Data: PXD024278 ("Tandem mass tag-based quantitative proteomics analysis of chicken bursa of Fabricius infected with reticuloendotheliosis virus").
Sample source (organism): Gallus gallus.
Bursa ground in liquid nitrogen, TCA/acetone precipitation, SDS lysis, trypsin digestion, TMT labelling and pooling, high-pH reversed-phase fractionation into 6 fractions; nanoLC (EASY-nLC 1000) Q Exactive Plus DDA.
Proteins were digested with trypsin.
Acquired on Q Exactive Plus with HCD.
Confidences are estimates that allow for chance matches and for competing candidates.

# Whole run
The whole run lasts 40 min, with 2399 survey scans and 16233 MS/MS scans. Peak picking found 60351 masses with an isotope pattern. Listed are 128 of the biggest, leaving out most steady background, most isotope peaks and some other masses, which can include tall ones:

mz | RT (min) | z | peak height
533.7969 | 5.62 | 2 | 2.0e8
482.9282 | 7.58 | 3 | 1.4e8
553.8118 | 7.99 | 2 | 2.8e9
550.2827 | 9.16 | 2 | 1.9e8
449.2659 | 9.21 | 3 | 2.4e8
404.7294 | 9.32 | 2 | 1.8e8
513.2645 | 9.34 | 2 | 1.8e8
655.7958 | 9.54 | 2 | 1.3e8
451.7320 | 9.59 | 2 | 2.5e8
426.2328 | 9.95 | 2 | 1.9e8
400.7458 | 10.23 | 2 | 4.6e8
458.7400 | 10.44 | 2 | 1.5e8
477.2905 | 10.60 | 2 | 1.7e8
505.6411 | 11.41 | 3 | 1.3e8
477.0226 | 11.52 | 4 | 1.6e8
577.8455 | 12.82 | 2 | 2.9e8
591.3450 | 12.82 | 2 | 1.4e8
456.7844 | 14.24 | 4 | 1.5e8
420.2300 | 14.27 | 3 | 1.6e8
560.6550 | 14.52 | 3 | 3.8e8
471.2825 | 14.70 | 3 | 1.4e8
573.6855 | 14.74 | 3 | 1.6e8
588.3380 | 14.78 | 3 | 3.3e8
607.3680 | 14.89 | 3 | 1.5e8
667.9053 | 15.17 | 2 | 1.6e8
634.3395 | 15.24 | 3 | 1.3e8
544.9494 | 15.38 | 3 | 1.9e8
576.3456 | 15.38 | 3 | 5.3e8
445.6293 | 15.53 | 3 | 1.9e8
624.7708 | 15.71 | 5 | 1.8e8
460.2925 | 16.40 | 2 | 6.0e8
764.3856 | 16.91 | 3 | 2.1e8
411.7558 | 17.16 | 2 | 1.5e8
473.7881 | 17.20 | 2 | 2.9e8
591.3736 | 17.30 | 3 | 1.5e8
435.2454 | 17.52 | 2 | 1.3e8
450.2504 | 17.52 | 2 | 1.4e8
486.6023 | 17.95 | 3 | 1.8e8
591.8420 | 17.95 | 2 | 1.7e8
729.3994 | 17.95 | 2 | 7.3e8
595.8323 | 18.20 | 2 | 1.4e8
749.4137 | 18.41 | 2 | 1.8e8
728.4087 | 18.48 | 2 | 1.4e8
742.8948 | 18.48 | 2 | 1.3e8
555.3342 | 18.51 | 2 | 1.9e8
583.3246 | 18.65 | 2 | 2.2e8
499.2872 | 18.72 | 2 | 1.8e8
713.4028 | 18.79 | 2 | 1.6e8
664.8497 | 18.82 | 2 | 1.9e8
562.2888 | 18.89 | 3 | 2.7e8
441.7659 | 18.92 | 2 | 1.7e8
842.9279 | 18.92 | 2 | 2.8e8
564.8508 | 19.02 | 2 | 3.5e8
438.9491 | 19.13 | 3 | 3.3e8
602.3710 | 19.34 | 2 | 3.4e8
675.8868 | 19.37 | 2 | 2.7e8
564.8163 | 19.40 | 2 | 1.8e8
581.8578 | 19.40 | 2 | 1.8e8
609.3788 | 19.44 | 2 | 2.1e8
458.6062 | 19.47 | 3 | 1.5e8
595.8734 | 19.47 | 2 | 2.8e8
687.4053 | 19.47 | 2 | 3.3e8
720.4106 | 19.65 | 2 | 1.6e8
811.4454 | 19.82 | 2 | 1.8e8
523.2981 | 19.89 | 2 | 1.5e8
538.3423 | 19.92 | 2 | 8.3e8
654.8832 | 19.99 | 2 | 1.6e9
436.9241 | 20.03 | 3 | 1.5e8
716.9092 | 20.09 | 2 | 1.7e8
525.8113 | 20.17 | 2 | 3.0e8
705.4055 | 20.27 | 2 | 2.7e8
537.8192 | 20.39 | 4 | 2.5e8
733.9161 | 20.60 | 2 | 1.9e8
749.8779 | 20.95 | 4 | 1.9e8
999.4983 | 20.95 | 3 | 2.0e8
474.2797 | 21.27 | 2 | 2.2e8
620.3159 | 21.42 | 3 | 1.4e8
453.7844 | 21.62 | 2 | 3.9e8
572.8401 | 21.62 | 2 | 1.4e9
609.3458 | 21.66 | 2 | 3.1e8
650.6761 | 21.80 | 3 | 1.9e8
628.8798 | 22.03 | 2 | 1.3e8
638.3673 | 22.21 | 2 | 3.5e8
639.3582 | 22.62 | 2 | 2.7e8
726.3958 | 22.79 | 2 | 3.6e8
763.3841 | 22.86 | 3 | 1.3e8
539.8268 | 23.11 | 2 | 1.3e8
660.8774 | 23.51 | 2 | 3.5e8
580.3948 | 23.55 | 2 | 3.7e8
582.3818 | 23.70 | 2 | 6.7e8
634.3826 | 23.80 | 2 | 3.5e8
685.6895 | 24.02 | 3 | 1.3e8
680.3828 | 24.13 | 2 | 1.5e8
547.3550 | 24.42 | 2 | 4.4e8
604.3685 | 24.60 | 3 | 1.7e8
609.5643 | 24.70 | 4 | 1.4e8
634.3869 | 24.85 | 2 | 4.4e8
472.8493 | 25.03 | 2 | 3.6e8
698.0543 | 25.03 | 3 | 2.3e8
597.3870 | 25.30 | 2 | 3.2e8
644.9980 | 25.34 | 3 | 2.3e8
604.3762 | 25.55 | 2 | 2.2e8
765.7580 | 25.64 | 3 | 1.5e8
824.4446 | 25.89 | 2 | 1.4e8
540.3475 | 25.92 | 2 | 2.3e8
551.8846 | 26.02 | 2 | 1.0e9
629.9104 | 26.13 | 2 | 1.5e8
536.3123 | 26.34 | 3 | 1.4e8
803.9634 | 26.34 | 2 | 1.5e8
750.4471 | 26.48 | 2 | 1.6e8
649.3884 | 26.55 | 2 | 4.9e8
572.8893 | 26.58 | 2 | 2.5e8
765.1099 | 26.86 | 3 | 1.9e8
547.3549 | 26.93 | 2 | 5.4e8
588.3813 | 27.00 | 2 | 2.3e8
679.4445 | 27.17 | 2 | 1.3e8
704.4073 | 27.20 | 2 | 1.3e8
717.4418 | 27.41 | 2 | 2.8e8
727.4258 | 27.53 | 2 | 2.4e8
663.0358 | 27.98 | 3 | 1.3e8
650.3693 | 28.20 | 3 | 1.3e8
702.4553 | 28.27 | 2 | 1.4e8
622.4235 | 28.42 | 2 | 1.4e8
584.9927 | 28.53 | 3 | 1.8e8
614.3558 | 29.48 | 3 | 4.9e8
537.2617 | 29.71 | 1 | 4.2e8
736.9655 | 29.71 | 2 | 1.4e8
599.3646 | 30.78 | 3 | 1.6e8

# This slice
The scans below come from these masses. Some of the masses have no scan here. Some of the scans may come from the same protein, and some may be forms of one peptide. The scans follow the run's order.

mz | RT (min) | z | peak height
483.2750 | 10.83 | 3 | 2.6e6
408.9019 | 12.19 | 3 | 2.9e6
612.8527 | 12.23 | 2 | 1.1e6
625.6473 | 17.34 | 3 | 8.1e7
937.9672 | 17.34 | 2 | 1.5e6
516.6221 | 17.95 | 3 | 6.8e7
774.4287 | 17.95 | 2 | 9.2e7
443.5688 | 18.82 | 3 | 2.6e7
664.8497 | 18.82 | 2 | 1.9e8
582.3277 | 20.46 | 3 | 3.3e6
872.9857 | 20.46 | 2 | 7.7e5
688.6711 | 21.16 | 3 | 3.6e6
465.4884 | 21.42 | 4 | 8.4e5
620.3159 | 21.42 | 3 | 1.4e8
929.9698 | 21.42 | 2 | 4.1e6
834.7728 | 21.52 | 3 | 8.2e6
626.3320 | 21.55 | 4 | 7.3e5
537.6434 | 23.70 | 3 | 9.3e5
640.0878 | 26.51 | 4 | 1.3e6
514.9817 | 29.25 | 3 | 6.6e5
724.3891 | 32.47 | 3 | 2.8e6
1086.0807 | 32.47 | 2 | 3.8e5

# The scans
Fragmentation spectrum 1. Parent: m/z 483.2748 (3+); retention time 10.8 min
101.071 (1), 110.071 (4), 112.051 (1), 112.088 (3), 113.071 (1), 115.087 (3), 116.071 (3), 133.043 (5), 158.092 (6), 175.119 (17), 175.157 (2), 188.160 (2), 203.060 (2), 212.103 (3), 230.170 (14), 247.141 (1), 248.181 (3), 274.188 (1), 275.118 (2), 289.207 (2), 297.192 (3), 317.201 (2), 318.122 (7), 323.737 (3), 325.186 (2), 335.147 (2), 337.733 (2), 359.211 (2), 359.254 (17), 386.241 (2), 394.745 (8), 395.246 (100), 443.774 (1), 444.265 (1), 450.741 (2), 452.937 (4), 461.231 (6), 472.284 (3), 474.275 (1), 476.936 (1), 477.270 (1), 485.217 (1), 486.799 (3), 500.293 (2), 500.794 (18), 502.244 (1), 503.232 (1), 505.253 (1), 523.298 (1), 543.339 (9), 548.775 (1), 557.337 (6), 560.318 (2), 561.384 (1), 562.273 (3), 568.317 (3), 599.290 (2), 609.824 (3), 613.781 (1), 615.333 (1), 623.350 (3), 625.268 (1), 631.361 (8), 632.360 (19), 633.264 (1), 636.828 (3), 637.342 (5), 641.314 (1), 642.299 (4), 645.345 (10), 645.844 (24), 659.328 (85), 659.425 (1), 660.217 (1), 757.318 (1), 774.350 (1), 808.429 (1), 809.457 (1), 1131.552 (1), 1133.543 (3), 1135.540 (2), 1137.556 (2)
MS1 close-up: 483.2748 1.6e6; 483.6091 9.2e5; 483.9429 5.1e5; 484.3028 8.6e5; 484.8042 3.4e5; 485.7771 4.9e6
Matches:
1. (tmt)-SK(tmt)DPGGLC(cam)R 99%
Protein: G-patch domain containing 8 (GPATCH8, A0A8V0ZAW2)
Annotated peaks: y1+ at 175.12 | y2+ at 335.15 | y4+ at 505.25 | y5+ at 562.27 | y6+ at 659.33 | y7+ at 774.35 | b1+ at 317.20 | b2++ at 337.73 | b3++ at 395.25 | b4++ at 443.77 | b5++ at 472.28 | b6++ at 500.79 | b7++ at 557.34 | y1-NH3+ at 158.09 | y2-NH3+ at 318.12 | y6-NH3+ at 642.30 | b3-H2O++ at 386.24 | a1+ at 289.21 | precursor-H2O+++ at 477.27 | int(PGG) at 212.10 | int(PGGL) at 325.19 | int(PGGLC(cam)) at 485.22 | immonium R-NH3 at 112.09 | immonium C(cam) at 133.04 | whole tag at 230.17

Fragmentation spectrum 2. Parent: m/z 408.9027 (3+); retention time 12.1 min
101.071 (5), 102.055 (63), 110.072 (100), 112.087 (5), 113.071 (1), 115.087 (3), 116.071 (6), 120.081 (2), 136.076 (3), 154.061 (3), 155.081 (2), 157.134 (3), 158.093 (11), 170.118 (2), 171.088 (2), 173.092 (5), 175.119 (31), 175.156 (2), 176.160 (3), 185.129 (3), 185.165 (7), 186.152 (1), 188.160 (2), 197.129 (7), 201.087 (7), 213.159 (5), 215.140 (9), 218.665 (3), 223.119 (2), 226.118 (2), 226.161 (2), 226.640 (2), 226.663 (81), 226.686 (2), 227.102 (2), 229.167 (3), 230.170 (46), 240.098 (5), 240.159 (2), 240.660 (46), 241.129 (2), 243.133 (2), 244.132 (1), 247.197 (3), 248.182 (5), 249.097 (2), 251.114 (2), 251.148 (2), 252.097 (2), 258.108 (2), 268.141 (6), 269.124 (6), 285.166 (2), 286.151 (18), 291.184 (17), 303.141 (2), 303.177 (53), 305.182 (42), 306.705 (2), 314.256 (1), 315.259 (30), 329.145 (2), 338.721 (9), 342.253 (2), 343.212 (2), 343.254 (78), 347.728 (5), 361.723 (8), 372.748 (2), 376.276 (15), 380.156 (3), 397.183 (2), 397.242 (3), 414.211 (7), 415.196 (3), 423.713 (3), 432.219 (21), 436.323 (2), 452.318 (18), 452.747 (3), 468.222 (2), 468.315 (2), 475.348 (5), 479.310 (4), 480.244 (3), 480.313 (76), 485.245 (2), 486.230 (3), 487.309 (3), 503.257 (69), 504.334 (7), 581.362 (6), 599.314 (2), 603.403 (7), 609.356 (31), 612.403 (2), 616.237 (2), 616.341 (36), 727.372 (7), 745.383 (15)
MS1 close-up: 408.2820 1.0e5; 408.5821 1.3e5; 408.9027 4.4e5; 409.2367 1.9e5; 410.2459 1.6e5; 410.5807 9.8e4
Matches:
1. (tmt)-LHELAEQR 99%
Protein: G-patch domain containing 8 (GPATCH8, A0A8V0ZAW2)
Annotated peaks: y1+ at 175.12 | y2+ at 303.18 | y3+ at 432.22 | y4+ at 503.26 | y5+ at 616.34 | y6+ at 745.38 | b1+ at 343.25 | b2+ at 480.31 | b2++ at 240.66 | b3+ at 609.36 | b3++ at 305.18 | b4++ at 361.72 | b5++ at 397.24 | y1-NH3+ at 158.09 | y2-H2O+ at 285.17 | y2-NH3+ at 286.15 | y3-H2O+ at 414.21 | y3-NH3+ at 415.20 | y4-H2O+ at 485.25 | y4-NH3+ at 486.23 | y5-NH3+ at 599.31 | y6-H2O+ at 727.37 | a1+ at 315.26 | a2+ at 452.32 | a3+ at 581.36 | int(LA-CO) at 157.13 | int(AE-CO) at 173.09 | int(LA) at 185.13 | int(AE) at 201.09 | int(EL-CO) at 215.14 | int(EQ-H2O) at 240.10 | int(EL) at 243.13 | int(EQ) at 258.11 | int(AEQ) at 329.15 | immonium Q at 101.07 | immonium E at 102.06 | immonium H at 110.07 | immonium R-NH3 at 112.09 | whole tag at 230.17

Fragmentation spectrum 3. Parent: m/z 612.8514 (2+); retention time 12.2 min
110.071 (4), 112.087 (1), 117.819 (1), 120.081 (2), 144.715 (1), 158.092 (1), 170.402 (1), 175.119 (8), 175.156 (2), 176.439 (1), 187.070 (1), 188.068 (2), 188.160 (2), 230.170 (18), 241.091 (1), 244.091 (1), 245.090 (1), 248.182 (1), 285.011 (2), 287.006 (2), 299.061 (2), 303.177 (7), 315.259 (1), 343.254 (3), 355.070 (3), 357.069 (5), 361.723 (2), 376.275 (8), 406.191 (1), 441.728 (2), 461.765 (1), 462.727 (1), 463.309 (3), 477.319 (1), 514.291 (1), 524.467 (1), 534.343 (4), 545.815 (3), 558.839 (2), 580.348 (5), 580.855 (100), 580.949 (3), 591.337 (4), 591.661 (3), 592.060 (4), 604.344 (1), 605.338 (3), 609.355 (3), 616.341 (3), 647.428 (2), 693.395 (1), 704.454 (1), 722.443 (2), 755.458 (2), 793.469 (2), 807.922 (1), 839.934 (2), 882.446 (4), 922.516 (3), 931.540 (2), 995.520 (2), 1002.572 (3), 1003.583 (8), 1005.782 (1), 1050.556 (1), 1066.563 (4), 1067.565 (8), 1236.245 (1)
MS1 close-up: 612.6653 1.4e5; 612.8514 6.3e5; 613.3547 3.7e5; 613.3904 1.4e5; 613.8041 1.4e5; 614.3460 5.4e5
The same neutral mass as scan 2, at another charge and at about the same time. Recurring here: that scan's b1+, b3+, b4++, y1+, y2+ and y5+.
Matches:
1. (tmt)-LHELAEQR 95%
Protein: G-patch domain containing 8 (GPATCH8, A0A8V0ZAW2)
Annotated peaks: y1+ at 175.12 | y2+ at 303.18 | y5+ at 616.34 | y7+ at 882.45 | y7++ at 441.73 | b1+ at 343.25 | b3+ at 609.36 | b4+ at 722.44 | b4++ at 361.72 | b5+ at 793.47 | b6+ at 922.52 | b6++ at 461.77 | y1-NH3+ at 158.09 | b3-H2O+ at 591.34 | a1+ at 315.26 | precursor-NH3++ at 604.34 | immonium H at 110.07 | immonium R-NH3 at 112.09 | whole tag at 230.17

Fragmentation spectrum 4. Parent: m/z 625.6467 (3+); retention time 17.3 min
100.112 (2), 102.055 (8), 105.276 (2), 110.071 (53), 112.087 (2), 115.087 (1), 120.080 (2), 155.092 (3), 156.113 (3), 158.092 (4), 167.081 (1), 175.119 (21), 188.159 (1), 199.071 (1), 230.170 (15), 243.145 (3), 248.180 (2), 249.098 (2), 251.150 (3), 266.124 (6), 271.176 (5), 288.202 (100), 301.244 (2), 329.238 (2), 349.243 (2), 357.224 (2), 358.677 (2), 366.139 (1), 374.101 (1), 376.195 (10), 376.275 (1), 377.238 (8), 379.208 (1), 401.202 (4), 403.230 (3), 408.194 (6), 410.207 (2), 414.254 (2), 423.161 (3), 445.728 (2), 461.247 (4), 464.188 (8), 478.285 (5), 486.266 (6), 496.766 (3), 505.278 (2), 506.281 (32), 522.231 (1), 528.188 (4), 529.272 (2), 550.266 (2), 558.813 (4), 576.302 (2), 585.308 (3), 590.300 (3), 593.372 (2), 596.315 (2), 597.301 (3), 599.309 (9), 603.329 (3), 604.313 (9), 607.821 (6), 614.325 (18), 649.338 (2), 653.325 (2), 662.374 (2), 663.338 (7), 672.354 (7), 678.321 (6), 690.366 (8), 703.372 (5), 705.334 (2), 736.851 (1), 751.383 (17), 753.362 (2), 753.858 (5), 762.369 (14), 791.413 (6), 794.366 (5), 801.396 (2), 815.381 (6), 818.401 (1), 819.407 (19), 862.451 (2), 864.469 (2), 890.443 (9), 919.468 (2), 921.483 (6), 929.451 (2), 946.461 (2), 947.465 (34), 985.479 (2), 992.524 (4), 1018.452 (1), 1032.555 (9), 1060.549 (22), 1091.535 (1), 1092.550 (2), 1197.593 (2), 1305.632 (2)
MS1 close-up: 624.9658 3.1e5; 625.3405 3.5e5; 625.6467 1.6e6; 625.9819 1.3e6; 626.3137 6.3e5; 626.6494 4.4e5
Matches:
1. (tmt)-FEPSEAGLHQM(ox)DIR 99%
Protein: Filamin (Q90WF1)
Annotated peaks: y1+ at 175.12 | y2+ at 288.20 | y3+ at 403.23 | y4+ at 550.27 | y5+ at 678.32 | y6+ at 815.38 | y6++ at 408.19 | y8+ at 985.48 | b1+ at 377.24 | b2+ at 506.28 | b3+ at 603.33 | b4+ at 690.37 | b5+ at 819.41 | b6+ at 890.44 | b7+ at 947.47 | b8+ at 1060.55 | b9++ at 599.31 | b10++ at 663.34 | b11++ at 736.85 | b12++ at 794.37 | y1-NH3+ at 158.09 | y2-NH3+ at 271.18 | y4-CH4SO+ at 486.27 | y5-CH4SO+ at 614.33 | y6-CH4SO+ at 751.38 | y6-CH4SO++ at 376.20 | y7-CH4SO+ at 864.47 | y8-CH4SO+ at 921.48 | y9-CH4SO+ at 992.52 | b4-H2O+ at 672.35 | b5-H2O+ at 801.40 | b7-H2O+ at 929.45 | b9-H2O++ at 590.30 | a1+ at 349.24 | a2+ at 478.29 | a4+ at 662.37 | a5+ at 791.41 | a6+ at 862.45 | a7+ at 919.47 | a8+ at 1032.56 | precursor-CH4SO+++ at 604.31 | int(LH) at 251.15 | int(HQ) at 266.12 | int(LHQ) at 379.21 | int(HQM(ox)D) at 528.19 | immonium E at 102.06 | immonium H at 110.07 | immonium R-NH3 at 112.09 | immonium F at 120.08 | whole tag at 230.17

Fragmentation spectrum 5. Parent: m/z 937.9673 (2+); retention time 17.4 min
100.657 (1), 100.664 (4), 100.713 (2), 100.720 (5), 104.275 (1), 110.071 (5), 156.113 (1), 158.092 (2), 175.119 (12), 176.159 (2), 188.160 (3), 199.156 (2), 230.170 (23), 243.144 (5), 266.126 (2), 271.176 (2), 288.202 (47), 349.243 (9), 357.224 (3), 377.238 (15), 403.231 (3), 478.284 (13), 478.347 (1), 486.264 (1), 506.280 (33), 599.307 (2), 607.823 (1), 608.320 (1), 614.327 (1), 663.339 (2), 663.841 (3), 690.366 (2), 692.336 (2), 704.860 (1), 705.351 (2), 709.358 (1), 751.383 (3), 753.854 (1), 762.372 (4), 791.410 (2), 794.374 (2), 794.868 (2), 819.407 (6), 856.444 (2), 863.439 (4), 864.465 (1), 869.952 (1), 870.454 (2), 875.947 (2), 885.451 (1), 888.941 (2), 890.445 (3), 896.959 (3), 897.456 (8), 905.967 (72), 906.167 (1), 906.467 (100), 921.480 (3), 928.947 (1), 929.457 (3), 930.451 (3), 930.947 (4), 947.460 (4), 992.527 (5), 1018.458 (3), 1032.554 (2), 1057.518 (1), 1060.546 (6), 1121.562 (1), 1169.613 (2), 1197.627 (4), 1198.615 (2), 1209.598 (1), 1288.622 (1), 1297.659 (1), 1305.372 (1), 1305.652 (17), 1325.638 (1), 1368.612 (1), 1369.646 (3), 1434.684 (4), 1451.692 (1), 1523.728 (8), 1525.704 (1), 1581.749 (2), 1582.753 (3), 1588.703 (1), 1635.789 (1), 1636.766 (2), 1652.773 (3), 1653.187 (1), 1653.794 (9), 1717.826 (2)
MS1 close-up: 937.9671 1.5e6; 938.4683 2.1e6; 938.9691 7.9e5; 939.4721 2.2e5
Same neutral mass as scan 4, at another charge and at about the same time. The peaks in common include that scan's b7+, b8+, b9++, b10++, b12++, y1+, y2+ and y3+.
Matches:
1. (tmt)-FEPSEAGLHQM(ox)DIR 99%
Protein: Filamin (Q90WF1)
Annotated peaks: y1+ at 175.12 | y2+ at 288.20 | y3+ at 403.23 | y12+ at 1369.65 | b1+ at 377.24 | b2+ at 506.28 | b4+ at 690.37 | b5+ at 819.41 | b6+ at 890.45 | b7+ at 947.46 | b8+ at 1060.55 | b9++ at 599.31 | b10++ at 663.34 | b12++ at 794.37 | y1-NH3+ at 158.09 | y2-NH3+ at 271.18 | y4-CH4SO+ at 486.26 | y5-CH4SO+ at 614.33 | y6-CH4SO+ at 751.38 | y7-CH4SO+ at 864.47 | y9-CH4SO+ at 992.53 | y10-CH4SO+ at 1121.56 | y12-CH4SO+ at 1305.65 | b12-CH4SO+ at 1523.73 | a1+ at 349.24 | a2+ at 478.28 | a5+ at 791.41 | a8+ at 1032.55 | precursor-CH4SO++ at 905.97 | precursor-NH3++ at 929.46 | immonium H at 110.07 | whole tag at 230.17 | b10++ isotope at 663.84 | precursor-CH4SO++ isotope at 906.47

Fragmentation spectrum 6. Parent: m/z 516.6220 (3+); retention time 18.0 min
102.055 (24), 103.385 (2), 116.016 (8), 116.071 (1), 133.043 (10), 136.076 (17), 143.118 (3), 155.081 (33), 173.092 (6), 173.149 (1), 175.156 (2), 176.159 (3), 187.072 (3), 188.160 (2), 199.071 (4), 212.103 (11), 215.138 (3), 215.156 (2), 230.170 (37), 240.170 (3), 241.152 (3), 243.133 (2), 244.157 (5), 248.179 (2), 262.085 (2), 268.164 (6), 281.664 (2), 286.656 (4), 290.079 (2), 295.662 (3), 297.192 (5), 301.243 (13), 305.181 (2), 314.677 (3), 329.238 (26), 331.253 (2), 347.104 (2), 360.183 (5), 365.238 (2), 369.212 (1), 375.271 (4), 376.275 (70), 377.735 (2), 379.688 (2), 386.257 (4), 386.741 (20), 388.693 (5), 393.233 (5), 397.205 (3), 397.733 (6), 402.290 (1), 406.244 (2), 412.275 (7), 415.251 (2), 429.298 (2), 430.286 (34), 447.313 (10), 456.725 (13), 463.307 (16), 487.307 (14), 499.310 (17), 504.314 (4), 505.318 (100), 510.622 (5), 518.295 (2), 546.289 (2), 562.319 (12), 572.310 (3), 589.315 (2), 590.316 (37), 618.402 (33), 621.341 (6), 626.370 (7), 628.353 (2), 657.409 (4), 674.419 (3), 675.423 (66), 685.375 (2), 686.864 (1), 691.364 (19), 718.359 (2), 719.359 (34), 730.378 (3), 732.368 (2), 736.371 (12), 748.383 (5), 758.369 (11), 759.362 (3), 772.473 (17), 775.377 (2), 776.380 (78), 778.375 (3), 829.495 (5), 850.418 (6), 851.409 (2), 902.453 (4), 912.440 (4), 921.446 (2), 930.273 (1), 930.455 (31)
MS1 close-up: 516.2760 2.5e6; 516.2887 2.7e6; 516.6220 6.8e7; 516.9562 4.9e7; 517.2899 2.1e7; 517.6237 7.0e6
Matches:
1. (tmt)-VTC(cam)EGPGLEK(tmt) 99%
Protein: Filamin (Q90WF1)
Annotated peaks: y1+ at 376.28 | y2+ at 505.32 | y3+ at 618.40 | y4+ at 675.42 | y5+ at 772.47 | y5++ at 386.74 | y6+ at 829.50 | y6++ at 415.25 | b1+ at 329.24 | b2+ at 430.29 | b3+ at 590.32 | b4+ at 719.36 | b5+ at 776.38 | b7+ at 930.46 | y2-H2O+ at 487.31 | y2-H2O++ at 244.16 | y4-H2O+ at 657.41 | y5-H2O++ at 377.74 | y6-H2O++ at 406.24 | b2-H2O+ at 412.28 | b3-H2O+ at 572.31 | b5-H2O+ at 758.37 | b7-H2O+ at 912.44 | a1+ at 301.24 | a2+ at 402.29 | a3+ at 562.32 | a4+ at 691.36 | a5+ at 748.38 | a7+ at 902.45 | precursor-H2O+++ at 510.62 | int(GP) at 155.08 | int(EG) at 187.07 | int(GPG) at 212.10 | int(LE-CO) at 215.14 | int(LE) at 243.13 | int(TC(cam)) at 262.09 | int(PGL) at 268.16 | int(C(cam)E) at 290.08 | int(C(cam)EG) at 347.10 | int(PGLE) at 397.21 | immonium E at 102.06 | immonium C(cam) at 133.04 | whole tag at 230.17

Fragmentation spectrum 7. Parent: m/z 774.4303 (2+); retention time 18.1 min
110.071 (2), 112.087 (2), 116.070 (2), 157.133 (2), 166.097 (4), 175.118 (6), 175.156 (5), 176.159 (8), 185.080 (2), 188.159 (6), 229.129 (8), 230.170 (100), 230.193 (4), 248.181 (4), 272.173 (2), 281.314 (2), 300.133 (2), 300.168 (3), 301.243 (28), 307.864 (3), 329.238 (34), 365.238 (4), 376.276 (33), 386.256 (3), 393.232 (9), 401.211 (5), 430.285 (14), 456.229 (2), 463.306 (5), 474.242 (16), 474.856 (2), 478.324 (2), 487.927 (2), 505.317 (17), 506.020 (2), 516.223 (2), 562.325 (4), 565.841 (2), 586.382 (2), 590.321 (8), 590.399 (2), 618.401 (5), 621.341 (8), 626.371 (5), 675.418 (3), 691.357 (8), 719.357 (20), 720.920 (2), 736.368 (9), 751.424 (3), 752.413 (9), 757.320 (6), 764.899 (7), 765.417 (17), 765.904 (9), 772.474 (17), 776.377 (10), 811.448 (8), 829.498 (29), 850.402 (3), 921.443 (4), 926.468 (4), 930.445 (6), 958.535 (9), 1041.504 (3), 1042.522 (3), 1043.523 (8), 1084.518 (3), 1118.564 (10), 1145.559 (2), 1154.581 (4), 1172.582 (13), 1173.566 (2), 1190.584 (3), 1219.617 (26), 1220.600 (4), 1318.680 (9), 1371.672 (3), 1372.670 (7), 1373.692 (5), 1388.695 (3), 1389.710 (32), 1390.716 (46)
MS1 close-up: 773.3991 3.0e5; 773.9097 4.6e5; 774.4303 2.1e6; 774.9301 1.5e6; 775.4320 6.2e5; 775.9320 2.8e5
Same neutral mass as scan 6, in a different charge state and at about the same time. Shared peaks include scan 6's b5+, b7+, y1+, y2+, y3+, y4+, y5+ and y6+.
Matches:
1. (tmt)-VTC(cam)EGPGLEK(tmt) 99%
Protein: Filamin (Q90WF1)
Annotated peaks: y1+ at 376.28 | y2+ at 505.32 | y3+ at 618.40 | y4+ at 675.42 | y5+ at 772.47 | y6+ at 829.50 | y7+ at 958.54 | y8+ at 1118.56 | y9+ at 1219.62 | b1+ at 329.24 | b2+ at 430.29 | b3+ at 590.32 | b4+ at 719.36 | b5+ at 776.38 | b7+ at 930.45 | b8+ at 1043.52 | b9+ at 1172.58 | b9-H2O+ at 1154.58 | a1+ at 301.24 | a3+ at 562.33 | precursor-H2O++ at 765.42 | precursor-NH3++ at 765.90 | whole tag at 230.17

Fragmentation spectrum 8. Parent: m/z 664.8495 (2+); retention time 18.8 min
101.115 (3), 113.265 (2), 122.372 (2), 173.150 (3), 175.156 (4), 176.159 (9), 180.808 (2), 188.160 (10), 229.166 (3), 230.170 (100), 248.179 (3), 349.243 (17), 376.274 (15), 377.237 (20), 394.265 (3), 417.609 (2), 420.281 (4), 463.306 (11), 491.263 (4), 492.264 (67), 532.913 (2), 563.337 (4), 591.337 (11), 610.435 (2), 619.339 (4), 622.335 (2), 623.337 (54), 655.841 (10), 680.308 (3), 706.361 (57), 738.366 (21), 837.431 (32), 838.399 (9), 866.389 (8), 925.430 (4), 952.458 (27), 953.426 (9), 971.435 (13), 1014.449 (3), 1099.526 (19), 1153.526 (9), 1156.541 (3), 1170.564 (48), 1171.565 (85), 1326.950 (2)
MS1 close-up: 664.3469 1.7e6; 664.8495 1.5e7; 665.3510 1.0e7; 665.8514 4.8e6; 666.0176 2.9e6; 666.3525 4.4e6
Matches:
1. (tmt)-FDVDC(cam)SK(tmt) 99%
Protein: Filamin (Q90WF1)
Annotated peaks: y1+ at 376.27 | y2+ at 463.31 | y3+ at 623.34 | y4+ at 738.37 | y5+ at 837.43 | y6+ at 952.46 | b1+ at 377.24 | b2+ at 492.26 | b3+ at 591.34 | b4+ at 706.36 | b5+ at 866.39 | b6+ at 953.43 | a1+ at 349.24 | a3+ at 563.34 | a5+ at 838.40 | a6+ at 925.43 | precursor-H2O++ at 655.84 | whole tag at 230.17

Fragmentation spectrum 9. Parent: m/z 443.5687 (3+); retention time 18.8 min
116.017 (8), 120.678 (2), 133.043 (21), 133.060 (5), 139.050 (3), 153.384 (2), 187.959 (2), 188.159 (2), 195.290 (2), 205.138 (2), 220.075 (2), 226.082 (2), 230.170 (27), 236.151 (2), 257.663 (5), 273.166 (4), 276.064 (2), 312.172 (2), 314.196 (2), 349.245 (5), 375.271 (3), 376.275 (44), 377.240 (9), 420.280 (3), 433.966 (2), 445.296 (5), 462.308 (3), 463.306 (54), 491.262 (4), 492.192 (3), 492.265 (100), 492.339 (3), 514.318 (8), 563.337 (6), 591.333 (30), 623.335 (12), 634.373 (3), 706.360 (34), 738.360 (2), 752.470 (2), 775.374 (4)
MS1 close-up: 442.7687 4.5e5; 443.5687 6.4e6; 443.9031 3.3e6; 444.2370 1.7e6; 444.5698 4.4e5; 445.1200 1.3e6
The same neutral mass as scan 8, in a different charge state and at about the same time. Shared peaks include scan 8's b1+, b2+, b3+, b4+, y1+, y2+, y3+ and y4+.
Matches:
1. (tmt)-FDVDC(cam)SK(tmt) 99%
Protein: Filamin (Q90WF1)
Annotated peaks: y1+ at 376.28 | y2+ at 463.31 | y3+ at 623.34 | y3++ at 312.17 | y4+ at 738.36 | b1+ at 377.24 | b2+ at 492.27 | b3+ at 591.33 | b4+ at 706.36 | y2-H2O+ at 445.30 | a1+ at 349.25 | a3+ at 563.34 | int(DC(cam)) at 276.06 | immonium C(cam) at 133.04 | whole tag at 230.17

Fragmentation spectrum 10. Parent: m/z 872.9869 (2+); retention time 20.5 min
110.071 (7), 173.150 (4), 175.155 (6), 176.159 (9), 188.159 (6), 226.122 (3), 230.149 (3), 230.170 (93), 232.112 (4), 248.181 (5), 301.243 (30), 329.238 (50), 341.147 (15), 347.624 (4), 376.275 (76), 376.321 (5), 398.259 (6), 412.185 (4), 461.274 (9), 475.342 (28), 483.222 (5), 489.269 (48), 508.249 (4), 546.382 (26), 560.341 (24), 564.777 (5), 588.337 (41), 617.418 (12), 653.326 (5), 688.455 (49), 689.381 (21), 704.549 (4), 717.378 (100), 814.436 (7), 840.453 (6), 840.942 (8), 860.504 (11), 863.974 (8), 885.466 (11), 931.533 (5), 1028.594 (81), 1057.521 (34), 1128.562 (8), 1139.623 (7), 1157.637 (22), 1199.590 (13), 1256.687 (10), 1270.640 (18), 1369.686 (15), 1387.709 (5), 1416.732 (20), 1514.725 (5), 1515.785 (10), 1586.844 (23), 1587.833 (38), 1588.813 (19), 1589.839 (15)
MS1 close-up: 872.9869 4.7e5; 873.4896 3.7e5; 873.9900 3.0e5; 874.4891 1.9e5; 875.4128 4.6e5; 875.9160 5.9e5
Matches:
1. (tmt)-VC(cam)VEPAGDAAAVK(tmt) 99%
Protein: Filamin (Q90WF1)
Annotated peaks: y1+ at 376.28 | y2+ at 475.34 | y3+ at 546.38 | y4+ at 617.42 | y5+ at 688.46 | y7+ at 860.50 | y8+ at 931.53 | y9+ at 1028.59 | y10+ at 1157.64 | y11+ at 1256.69 | y12+ at 1416.73 | b1+ at 329.24 | b2+ at 489.27 | b3+ at 588.34 | b4+ at 717.38 | b5+ at 814.44 | b6+ at 885.47 | b8+ at 1057.52 | b9+ at 1128.56 | b10+ at 1199.59 | b11+ at 1270.64 | b12+ at 1369.69 | y10-H2O+ at 1139.62 | a1+ at 301.24 | a2+ at 461.27 | a3+ at 560.34 | a4+ at 689.38 | precursor-H2O++ at 863.97 | int(PAGD) at 341.15 | int(PAGDA) at 412.19 | int(PAGDAA) at 483.22 | whole tag at 230.17

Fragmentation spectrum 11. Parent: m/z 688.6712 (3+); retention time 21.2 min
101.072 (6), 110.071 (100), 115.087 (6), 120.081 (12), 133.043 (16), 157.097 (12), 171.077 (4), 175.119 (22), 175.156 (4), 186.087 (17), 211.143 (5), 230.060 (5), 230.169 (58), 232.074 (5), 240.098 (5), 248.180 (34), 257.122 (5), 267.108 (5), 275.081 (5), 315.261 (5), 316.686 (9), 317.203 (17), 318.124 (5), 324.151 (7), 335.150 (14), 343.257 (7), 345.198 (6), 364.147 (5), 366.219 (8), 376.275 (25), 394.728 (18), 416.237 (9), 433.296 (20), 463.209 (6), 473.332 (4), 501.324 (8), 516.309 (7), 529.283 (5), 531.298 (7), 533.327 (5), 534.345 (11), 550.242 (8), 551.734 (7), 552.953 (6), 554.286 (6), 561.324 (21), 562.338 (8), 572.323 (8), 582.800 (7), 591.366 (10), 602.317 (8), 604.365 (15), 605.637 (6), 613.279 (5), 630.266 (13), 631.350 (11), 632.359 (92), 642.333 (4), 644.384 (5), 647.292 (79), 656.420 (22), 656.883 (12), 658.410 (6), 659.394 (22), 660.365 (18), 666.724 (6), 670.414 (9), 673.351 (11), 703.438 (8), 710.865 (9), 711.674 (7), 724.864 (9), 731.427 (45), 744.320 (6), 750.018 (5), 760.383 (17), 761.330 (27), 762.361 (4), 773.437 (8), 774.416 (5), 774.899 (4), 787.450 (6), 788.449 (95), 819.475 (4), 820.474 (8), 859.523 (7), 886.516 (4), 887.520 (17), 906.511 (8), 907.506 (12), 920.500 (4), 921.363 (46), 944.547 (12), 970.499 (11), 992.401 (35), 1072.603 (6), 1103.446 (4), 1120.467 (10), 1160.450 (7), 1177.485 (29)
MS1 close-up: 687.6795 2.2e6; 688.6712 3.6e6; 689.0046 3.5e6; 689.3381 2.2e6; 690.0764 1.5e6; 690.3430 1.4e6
Matches:
1. (tmt)-SPFAVGVGQAC(cam)NPSQC(cam)R 99%
Protein: Filamin (Q90WF1)
Annotated peaks: y1+ at 175.12 | y2+ at 335.15 | y3+ at 463.21 | y4+ at 550.24 | y5+ at 647.29 | y5++ at 324.15 | y6+ at 761.33 | y7+ at 921.36 | y8+ at 992.40 | y9+ at 1120.47 | y10+ at 1177.49 | b1+ at 317.20 | b3+ at 561.32 | b4+ at 632.36 | b5+ at 731.43 | b6+ at 788.45 | b7+ at 887.52 | b8+ at 944.55 | b9+ at 1072.60 | y2-NH3+ at 318.12 | y4-NH3++ at 267.11 | y5-NH3+ at 630.27 | y6-NH3+ at 744.32 | y9-NH3+ at 1103.45 | y9-H2O++ at 551.73 | y10-NH3+ at 1160.45 | a3+ at 533.33 | a4+ at 604.37 | a5+ at 703.44 | a7+ at 859.52 | int(VG) at 157.10 | int(GQ) at 186.09 | int(AC(cam)) at 232.07 | int(C(cam)N) at 275.08 | immonium Q at 101.07 | immonium F at 120.08 | immonium C(cam) at 133.04 | whole tag at 230.17

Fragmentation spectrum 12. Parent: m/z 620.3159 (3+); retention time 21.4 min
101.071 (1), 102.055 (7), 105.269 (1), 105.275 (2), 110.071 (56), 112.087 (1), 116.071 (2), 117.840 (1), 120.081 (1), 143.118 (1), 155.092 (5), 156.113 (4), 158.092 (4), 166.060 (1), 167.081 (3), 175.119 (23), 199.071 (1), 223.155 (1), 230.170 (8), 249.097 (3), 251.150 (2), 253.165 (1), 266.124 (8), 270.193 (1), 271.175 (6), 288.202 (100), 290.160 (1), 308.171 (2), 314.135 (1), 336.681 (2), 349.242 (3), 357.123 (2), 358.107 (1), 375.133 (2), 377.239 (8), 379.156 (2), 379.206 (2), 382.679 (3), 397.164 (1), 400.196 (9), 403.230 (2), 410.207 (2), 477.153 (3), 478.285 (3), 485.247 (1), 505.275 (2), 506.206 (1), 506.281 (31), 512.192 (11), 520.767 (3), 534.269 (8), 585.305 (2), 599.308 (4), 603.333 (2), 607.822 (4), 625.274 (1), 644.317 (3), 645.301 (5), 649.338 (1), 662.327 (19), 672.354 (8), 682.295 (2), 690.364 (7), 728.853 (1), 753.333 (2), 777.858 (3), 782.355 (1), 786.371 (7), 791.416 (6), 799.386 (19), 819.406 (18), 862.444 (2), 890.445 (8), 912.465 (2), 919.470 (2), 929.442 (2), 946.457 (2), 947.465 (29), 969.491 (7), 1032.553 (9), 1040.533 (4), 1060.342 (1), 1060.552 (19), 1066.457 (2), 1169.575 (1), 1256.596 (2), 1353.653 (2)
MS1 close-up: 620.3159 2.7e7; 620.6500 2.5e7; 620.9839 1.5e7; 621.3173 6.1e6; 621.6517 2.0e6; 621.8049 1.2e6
Relative to scan 4, this peptide measures about 15.99 Da lighter. The peaks in common include that scan's b5+, b6+, b7+, b8+, b9++, y1+, y2+ and y3+. Shifted by that mass, divided by the ion's charge: that scan's b11++ to 728.85, b12++ to 786.37, y4+ to 534.27, y5+ to 662.33, y6+ to 799.39.
Matches:
1. (tmt)-FEPSEAGLHQMDIR 99%
Protein: Filamin (Q90WF1)
Annotated peaks: y1+ at 175.12 | y2+ at 288.20 | y3+ at 403.23 | y4+ at 534.27 | y5+ at 662.33 | y6+ at 799.39 | y6++ at 400.20 | y7+ at 912.47 | y8+ at 969.49 | y8++ at 485.25 | y9+ at 1040.53 | y9++ at 520.77 | y10+ at 1169.58 | y11+ at 1256.60 | y12+ at 1353.65 | b1+ at 377.24 | b2+ at 506.28 | b3+ at 603.33 | b4+ at 690.36 | b5+ at 819.41 | b6+ at 890.45 | b7+ at 947.47 | b8+ at 1060.55 | b9++ at 599.31 | b11++ at 728.85 | b12++ at 786.37 | y1-NH3+ at 158.09 | y2-H2O+ at 270.19 | y2-NH3+ at 271.18 | y5-H2O+ at 644.32 | y5-NH3+ at 645.30 | y6-NH3+ at 782.36 | b4-H2O+ at 672.35 | b12-NH3++ at 777.86 | a1+ at 349.24 | a2+ at 478.29 | a5+ at 791.42 | a6+ at 862.44 | a7+ at 919.47 | a8+ at 1032.55 | int(LH-CO) at 223.16 | int(LH) at 251.15 | int(HQ) at 266.12 | int(GLH) at 308.17 | int(EPS) at 314.14 | int(QMD) at 375.13 | int(LHQ) at 379.21 | int(HQM) at 397.16 | int(HQMD) at 512.19 | immonium Q at 101.07 | immonium E at 102.06 | immonium H at 110.07 | immonium R-NH3 at 112.09 | immonium F at 120.08 | whole tag at 230.17

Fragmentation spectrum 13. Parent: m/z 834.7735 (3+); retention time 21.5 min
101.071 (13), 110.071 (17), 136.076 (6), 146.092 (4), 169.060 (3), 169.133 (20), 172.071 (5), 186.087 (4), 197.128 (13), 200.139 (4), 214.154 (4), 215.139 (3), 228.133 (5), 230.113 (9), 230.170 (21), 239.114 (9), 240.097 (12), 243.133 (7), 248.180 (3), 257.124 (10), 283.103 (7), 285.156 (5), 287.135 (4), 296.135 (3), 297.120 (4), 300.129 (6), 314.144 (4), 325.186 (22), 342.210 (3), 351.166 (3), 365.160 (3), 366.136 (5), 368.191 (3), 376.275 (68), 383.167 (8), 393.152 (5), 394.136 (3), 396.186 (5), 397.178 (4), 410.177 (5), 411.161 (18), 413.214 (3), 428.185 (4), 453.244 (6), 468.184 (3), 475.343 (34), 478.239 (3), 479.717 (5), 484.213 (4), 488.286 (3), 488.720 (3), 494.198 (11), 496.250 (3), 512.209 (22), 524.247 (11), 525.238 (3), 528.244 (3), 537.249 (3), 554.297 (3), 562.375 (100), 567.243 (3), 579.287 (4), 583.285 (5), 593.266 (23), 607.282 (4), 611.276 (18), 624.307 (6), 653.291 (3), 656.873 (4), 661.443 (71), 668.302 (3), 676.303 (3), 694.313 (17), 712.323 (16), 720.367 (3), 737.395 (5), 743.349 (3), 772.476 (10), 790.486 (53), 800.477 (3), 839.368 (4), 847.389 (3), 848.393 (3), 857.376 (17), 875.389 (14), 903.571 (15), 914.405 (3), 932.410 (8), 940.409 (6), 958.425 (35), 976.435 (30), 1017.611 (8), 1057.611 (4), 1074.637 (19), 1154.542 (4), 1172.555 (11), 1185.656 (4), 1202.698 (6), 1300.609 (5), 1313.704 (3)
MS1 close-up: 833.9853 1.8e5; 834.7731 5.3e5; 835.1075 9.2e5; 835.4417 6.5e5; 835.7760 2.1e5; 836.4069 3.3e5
Matches:
1. DGTHTVTYTPVQQGNLEVSVK(tmt) 99%
Protein: Filamin (Q90WF1)
Annotated peaks: y1+ at 376.28 | y2+ at 475.34 | y3+ at 562.38 | y4+ at 661.44 | y5+ at 790.49 | y6+ at 903.57 | y7+ at 1017.61 | y8+ at 1074.64 | y9+ at 1202.70 | b4+ at 411.16 | b5+ at 512.21 | b6+ at 611.28 | b7+ at 712.32 | b8+ at 875.39 | b9+ at 976.44 | b9++ at 488.72 | b10++ at 537.25 | b11+ at 1172.56 | b12+ at 1300.61 | b14++ at 743.35 | y5-H2O+ at 772.48 | y8-NH3+ at 1057.61 | y9-NH3+ at 1185.66 | y10-H2O++ at 656.87 | b4-H2O+ at 393.15 | b5-H2O+ at 494.20 | b6-H2O+ at 593.27 | b7-H2O+ at 694.31 | b8-H2O+ at 857.38 | b9-H2O+ at 958.43 | b9-H2O++ at 479.72 | b10-H2O++ at 528.24 | b11-H2O+ at 1154.54 | b16-NH3++ at 848.39 | a4+ at 383.17 | a5+ at 484.21 | a6+ at 583.29 | a8+ at 847.39 | int(PV-CO) at 169.13 | int(GN) at 172.07 | int(QG) at 186.09 | int(PV) at 197.13 | int(VQ-CO) at 200.14 | int(LE-CO) at 215.14 | int(VQ) at 228.13 | int(TH) at 239.11 | int(LE) at 243.13 | int(QQ) at 257.12 | int(GNL) at 285.16 | int(GTH) at 296.14 | int(QGN) at 300.13 | int(QQG) at 314.14 | int(PVQ) at 325.19 | int(VQQG) at 413.21 | int(QQGN) at 428.19 | int(PVQQ) at 453.24 | int(PVQQGN) at 624.31 | immonium Q at 101.07 | immonium H at 110.07 | immonium Y at 136.08 | whole tag at 230.17

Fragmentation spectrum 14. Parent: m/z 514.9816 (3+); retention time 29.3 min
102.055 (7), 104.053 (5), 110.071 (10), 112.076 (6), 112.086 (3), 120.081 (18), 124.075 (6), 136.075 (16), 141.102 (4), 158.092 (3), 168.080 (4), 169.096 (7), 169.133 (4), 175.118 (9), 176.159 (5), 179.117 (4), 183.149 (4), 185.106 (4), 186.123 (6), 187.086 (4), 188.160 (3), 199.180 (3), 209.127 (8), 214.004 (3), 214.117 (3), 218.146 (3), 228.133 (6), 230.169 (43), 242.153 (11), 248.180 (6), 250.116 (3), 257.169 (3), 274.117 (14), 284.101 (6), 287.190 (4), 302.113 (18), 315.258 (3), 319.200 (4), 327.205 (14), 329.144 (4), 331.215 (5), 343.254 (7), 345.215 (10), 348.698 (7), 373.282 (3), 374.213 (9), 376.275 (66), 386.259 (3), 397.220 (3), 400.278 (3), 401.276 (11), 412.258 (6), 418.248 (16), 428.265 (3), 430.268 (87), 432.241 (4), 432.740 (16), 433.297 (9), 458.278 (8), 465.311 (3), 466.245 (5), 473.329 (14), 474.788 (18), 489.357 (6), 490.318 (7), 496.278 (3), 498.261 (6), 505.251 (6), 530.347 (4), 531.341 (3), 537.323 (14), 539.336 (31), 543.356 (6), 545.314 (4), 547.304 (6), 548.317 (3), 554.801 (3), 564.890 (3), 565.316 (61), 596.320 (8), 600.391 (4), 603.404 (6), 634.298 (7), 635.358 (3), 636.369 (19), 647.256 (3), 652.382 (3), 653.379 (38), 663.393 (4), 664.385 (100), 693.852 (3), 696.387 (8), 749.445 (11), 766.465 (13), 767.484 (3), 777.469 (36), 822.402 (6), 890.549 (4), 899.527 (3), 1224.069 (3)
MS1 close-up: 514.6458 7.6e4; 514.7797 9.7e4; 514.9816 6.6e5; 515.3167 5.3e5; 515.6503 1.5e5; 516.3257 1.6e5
Matches:
1. (tmt)-TSFVILNYK(tmt) 99%
Protein: NIDO domain-containing protein (A0A8V0X134)
Annotated peaks: y1+ at 376.28 | y2+ at 539.34 | y3+ at 653.38 | y4+ at 766.47 | b1+ at 331.22 | b2+ at 418.25 | b3+ at 565.32 | b4+ at 664.39 | b5+ at 777.47 | b6+ at 890.55 | y4-NH3+ at 749.45 | b3-H2O+ at 547.30 | a3+ at 537.32 | int(LN) at 228.13 | immonium F at 120.08 | immonium Y at 136.08 | whole tag at 230.17

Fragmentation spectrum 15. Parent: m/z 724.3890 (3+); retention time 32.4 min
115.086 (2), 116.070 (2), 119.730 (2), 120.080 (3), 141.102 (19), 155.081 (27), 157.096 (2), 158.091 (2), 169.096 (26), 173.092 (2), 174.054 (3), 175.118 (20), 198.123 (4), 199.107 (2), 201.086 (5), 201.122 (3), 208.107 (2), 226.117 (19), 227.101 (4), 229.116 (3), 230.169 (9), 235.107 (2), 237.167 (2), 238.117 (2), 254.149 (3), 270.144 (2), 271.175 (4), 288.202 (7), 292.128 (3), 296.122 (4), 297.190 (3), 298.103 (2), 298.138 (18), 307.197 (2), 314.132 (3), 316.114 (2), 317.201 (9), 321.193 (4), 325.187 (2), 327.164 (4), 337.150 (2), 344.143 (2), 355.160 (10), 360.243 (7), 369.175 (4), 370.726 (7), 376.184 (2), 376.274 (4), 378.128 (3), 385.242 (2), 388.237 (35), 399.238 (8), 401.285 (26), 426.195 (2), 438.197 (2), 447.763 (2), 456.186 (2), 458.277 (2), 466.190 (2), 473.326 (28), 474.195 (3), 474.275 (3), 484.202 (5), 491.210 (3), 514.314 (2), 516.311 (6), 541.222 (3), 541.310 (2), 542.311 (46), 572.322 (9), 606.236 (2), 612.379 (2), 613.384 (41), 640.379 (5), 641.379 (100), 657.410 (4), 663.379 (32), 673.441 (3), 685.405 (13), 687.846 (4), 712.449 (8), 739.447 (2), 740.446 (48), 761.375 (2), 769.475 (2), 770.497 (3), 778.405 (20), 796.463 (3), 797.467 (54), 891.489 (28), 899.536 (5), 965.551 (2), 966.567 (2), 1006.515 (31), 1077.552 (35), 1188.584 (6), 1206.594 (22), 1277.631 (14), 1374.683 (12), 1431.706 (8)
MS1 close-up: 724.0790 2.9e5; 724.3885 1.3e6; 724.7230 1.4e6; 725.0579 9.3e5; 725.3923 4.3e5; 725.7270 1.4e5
Matches:
1. (tmt)-SAPGVVGPAEADLDFDILR 99%
Protein: Filamin (Q90WF1)
Annotated peaks: y1+ at 175.12 | y2+ at 288.20 | y3+ at 401.29 | y4+ at 516.31 | y5+ at 663.38 | y6+ at 778.41 | y7+ at 891.49 | y8+ at 1006.52 | y9+ at 1077.55 | y10+ at 1206.59 | y11+ at 1277.63 | y12+ at 1374.68 | y12++ at 687.85 | y13+ at 1431.71 | b1+ at 317.20 | b2+ at 388.24 | b4+ at 542.31 | b5+ at 641.38 | b6+ at 740.45 | b7+ at 797.47 | b9+ at 965.55 | y1-NH3+ at 158.09 | y2-NH3+ at 271.18 | y6-NH3+ at 761.38 | y10-H2O+ at 1188.58 | a2+ at 360.24 | a4+ at 514.31 | a5+ at 613.38 | a6+ at 712.45 | a7+ at 769.48 | int(AP-CO) at 141.10 | int(PG) at 155.08 | int(GV) at 157.10 | int(AP) at 169.10 | int(AE-CO) at 173.09 | int(AE) at 201.09 | int(DL-CO) at 201.12 | int(APG) at 226.12 | int(DL) at 229.12 | int(PGV) at 254.15 | int(EAD-H2O) at 298.10 | int(PAE) at 298.14 | int(EAD) at 316.11 | int(APGV) at 325.19 | int(DLD) at 344.14 | int(GPAE) at 355.16 | int(PAEA) at 369.18 | int(LDF) at 376.18 | int(DFD) at 378.13 | int(PAEAD) at 484.20 | int(DLDF) at 491.21 | immonium F at 120.08 | whole tag at 230.17

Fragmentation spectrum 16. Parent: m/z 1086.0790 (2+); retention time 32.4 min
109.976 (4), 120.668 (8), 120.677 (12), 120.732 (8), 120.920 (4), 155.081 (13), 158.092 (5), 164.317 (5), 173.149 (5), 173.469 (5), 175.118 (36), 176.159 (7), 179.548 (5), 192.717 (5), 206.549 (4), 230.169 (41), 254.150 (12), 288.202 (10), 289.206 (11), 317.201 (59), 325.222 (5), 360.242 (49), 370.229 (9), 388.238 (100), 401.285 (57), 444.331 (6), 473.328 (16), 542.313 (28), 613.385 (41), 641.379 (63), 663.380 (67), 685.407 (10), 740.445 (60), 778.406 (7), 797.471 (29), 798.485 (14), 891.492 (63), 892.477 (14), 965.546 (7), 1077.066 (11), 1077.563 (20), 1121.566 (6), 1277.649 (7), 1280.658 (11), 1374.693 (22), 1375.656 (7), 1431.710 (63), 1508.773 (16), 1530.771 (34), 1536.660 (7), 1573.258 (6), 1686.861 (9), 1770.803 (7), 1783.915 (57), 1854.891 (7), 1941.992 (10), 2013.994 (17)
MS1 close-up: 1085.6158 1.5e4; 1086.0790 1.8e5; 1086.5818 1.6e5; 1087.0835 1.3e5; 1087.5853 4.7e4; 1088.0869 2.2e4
The same neutral mass as scan 15, in a different charge state and at about the same time. Shared peaks include scan 15's y2+, y3+, y5+, y6+, y7+, y9+, y12+ and y13+.
Matches:
1. (tmt)-SAPGVVGPAEADLDFDILR 99%
Protein: Filamin (Q90WF1)
Annotated peaks: y1+ at 175.12 | y2+ at 288.20 | y3+ at 401.29 | y5+ at 663.38 | y6+ at 778.41 | y7+ at 891.49 | y9+ at 1077.56 | y12+ at 1374.69 | y13+ at 1431.71 | y14+ at 1530.77 | y16+ at 1686.86 | y17+ at 1783.92 | b1+ at 317.20 | b2+ at 388.24 | b4+ at 542.31 | b5+ at 641.38 | b6+ at 740.45 | b7+ at 797.47 | b9+ at 965.55 | b12+ at 1280.66 | b14+ at 1508.77 | y1-NH3+ at 158.09 | b2-H2O+ at 370.23 | a1+ at 289.21 | a2+ at 360.24 | a5+ at 613.39 | precursor-H2O++ at 1077.07 | int(PG) at 155.08 | int(PGV) at 254.15 | whole tag at 230.17

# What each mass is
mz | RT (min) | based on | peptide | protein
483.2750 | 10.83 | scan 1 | (tmt)-SK(tmt)DPGGLC(cam)R | GPATCH8
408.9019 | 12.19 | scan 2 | (tmt)-LHELAEQR | GPATCH8
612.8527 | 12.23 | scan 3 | (tmt)-LHELAEQR | GPATCH8
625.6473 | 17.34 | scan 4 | (tmt)-FEPSEAGLHQM(ox)DIR | Filamin (Q90WF1)
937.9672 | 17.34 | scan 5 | (tmt)-FEPSEAGLHQM(ox)DIR | Filamin (Q90WF1)
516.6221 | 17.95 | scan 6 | (tmt)-VTC(cam)EGPGLEK(tmt) | Filamin (Q90WF1)
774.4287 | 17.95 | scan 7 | (tmt)-VTC(cam)EGPGLEK(tmt) | Filamin (Q90WF1)
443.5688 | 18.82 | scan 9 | (tmt)-FDVDC(cam)SK(tmt) | Filamin (Q90WF1)
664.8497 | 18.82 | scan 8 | (tmt)-FDVDC(cam)SK(tmt) | Filamin (Q90WF1)
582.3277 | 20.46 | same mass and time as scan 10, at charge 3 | (tmt)-VC(cam)VEPAGDAAAVK(tmt) | Filamin (Q90WF1)
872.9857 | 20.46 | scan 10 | (tmt)-VC(cam)VEPAGDAAAVK(tmt) | Filamin (Q90WF1)
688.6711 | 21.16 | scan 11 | (tmt)-SPFAVGVGQAC(cam)NPSQC(cam)R | Filamin (Q90WF1)
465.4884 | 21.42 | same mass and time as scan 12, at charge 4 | (tmt)-FEPSEAGLHQMDIR | Filamin (Q90WF1)
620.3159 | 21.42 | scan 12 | (tmt)-FEPSEAGLHQMDIR | Filamin (Q90WF1)
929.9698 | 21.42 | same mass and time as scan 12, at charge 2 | (tmt)-FEPSEAGLHQMDIR | Filamin (Q90WF1)
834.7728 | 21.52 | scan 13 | DGTHTVTYTPVQQGNLEVSVK(tmt) | Filamin (Q90WF1)
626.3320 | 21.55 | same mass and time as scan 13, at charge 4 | DGTHTVTYTPVQQGNLEVSVK(tmt) | Filamin (Q90WF1)
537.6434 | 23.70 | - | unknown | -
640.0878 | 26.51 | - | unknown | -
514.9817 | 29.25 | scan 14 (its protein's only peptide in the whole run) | (tmt)-TSFVILNYK(tmt) | NIDO domain-containing protein (A0A8V0X134) (rests on one peptide)
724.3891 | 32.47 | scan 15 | (tmt)-SAPGVVGPAEADLDFDILR | Filamin (Q90WF1)
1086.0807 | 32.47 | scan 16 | (tmt)-SAPGVVGPAEADLDFDILR | Filamin (Q90WF1)

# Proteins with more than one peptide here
- Scans 1, 2 and 3: 2 peptides of G-patch domain containing 8 (GPATCH8, A0A8V0ZAW2). These scans cover residues 196-203 and 578-586 of its 1436 residues.
- Scans 4, 5, 6, 7, 8, 9, 10, 11, 12, 13, 15 and 16: 7 peptides of Filamin (Q90WF1). These scans cover residues 452-468, 794-812, 914-934, 1147-1156, 1231-1243, 1461-1467 and 1781-1794 of its 2610 residues.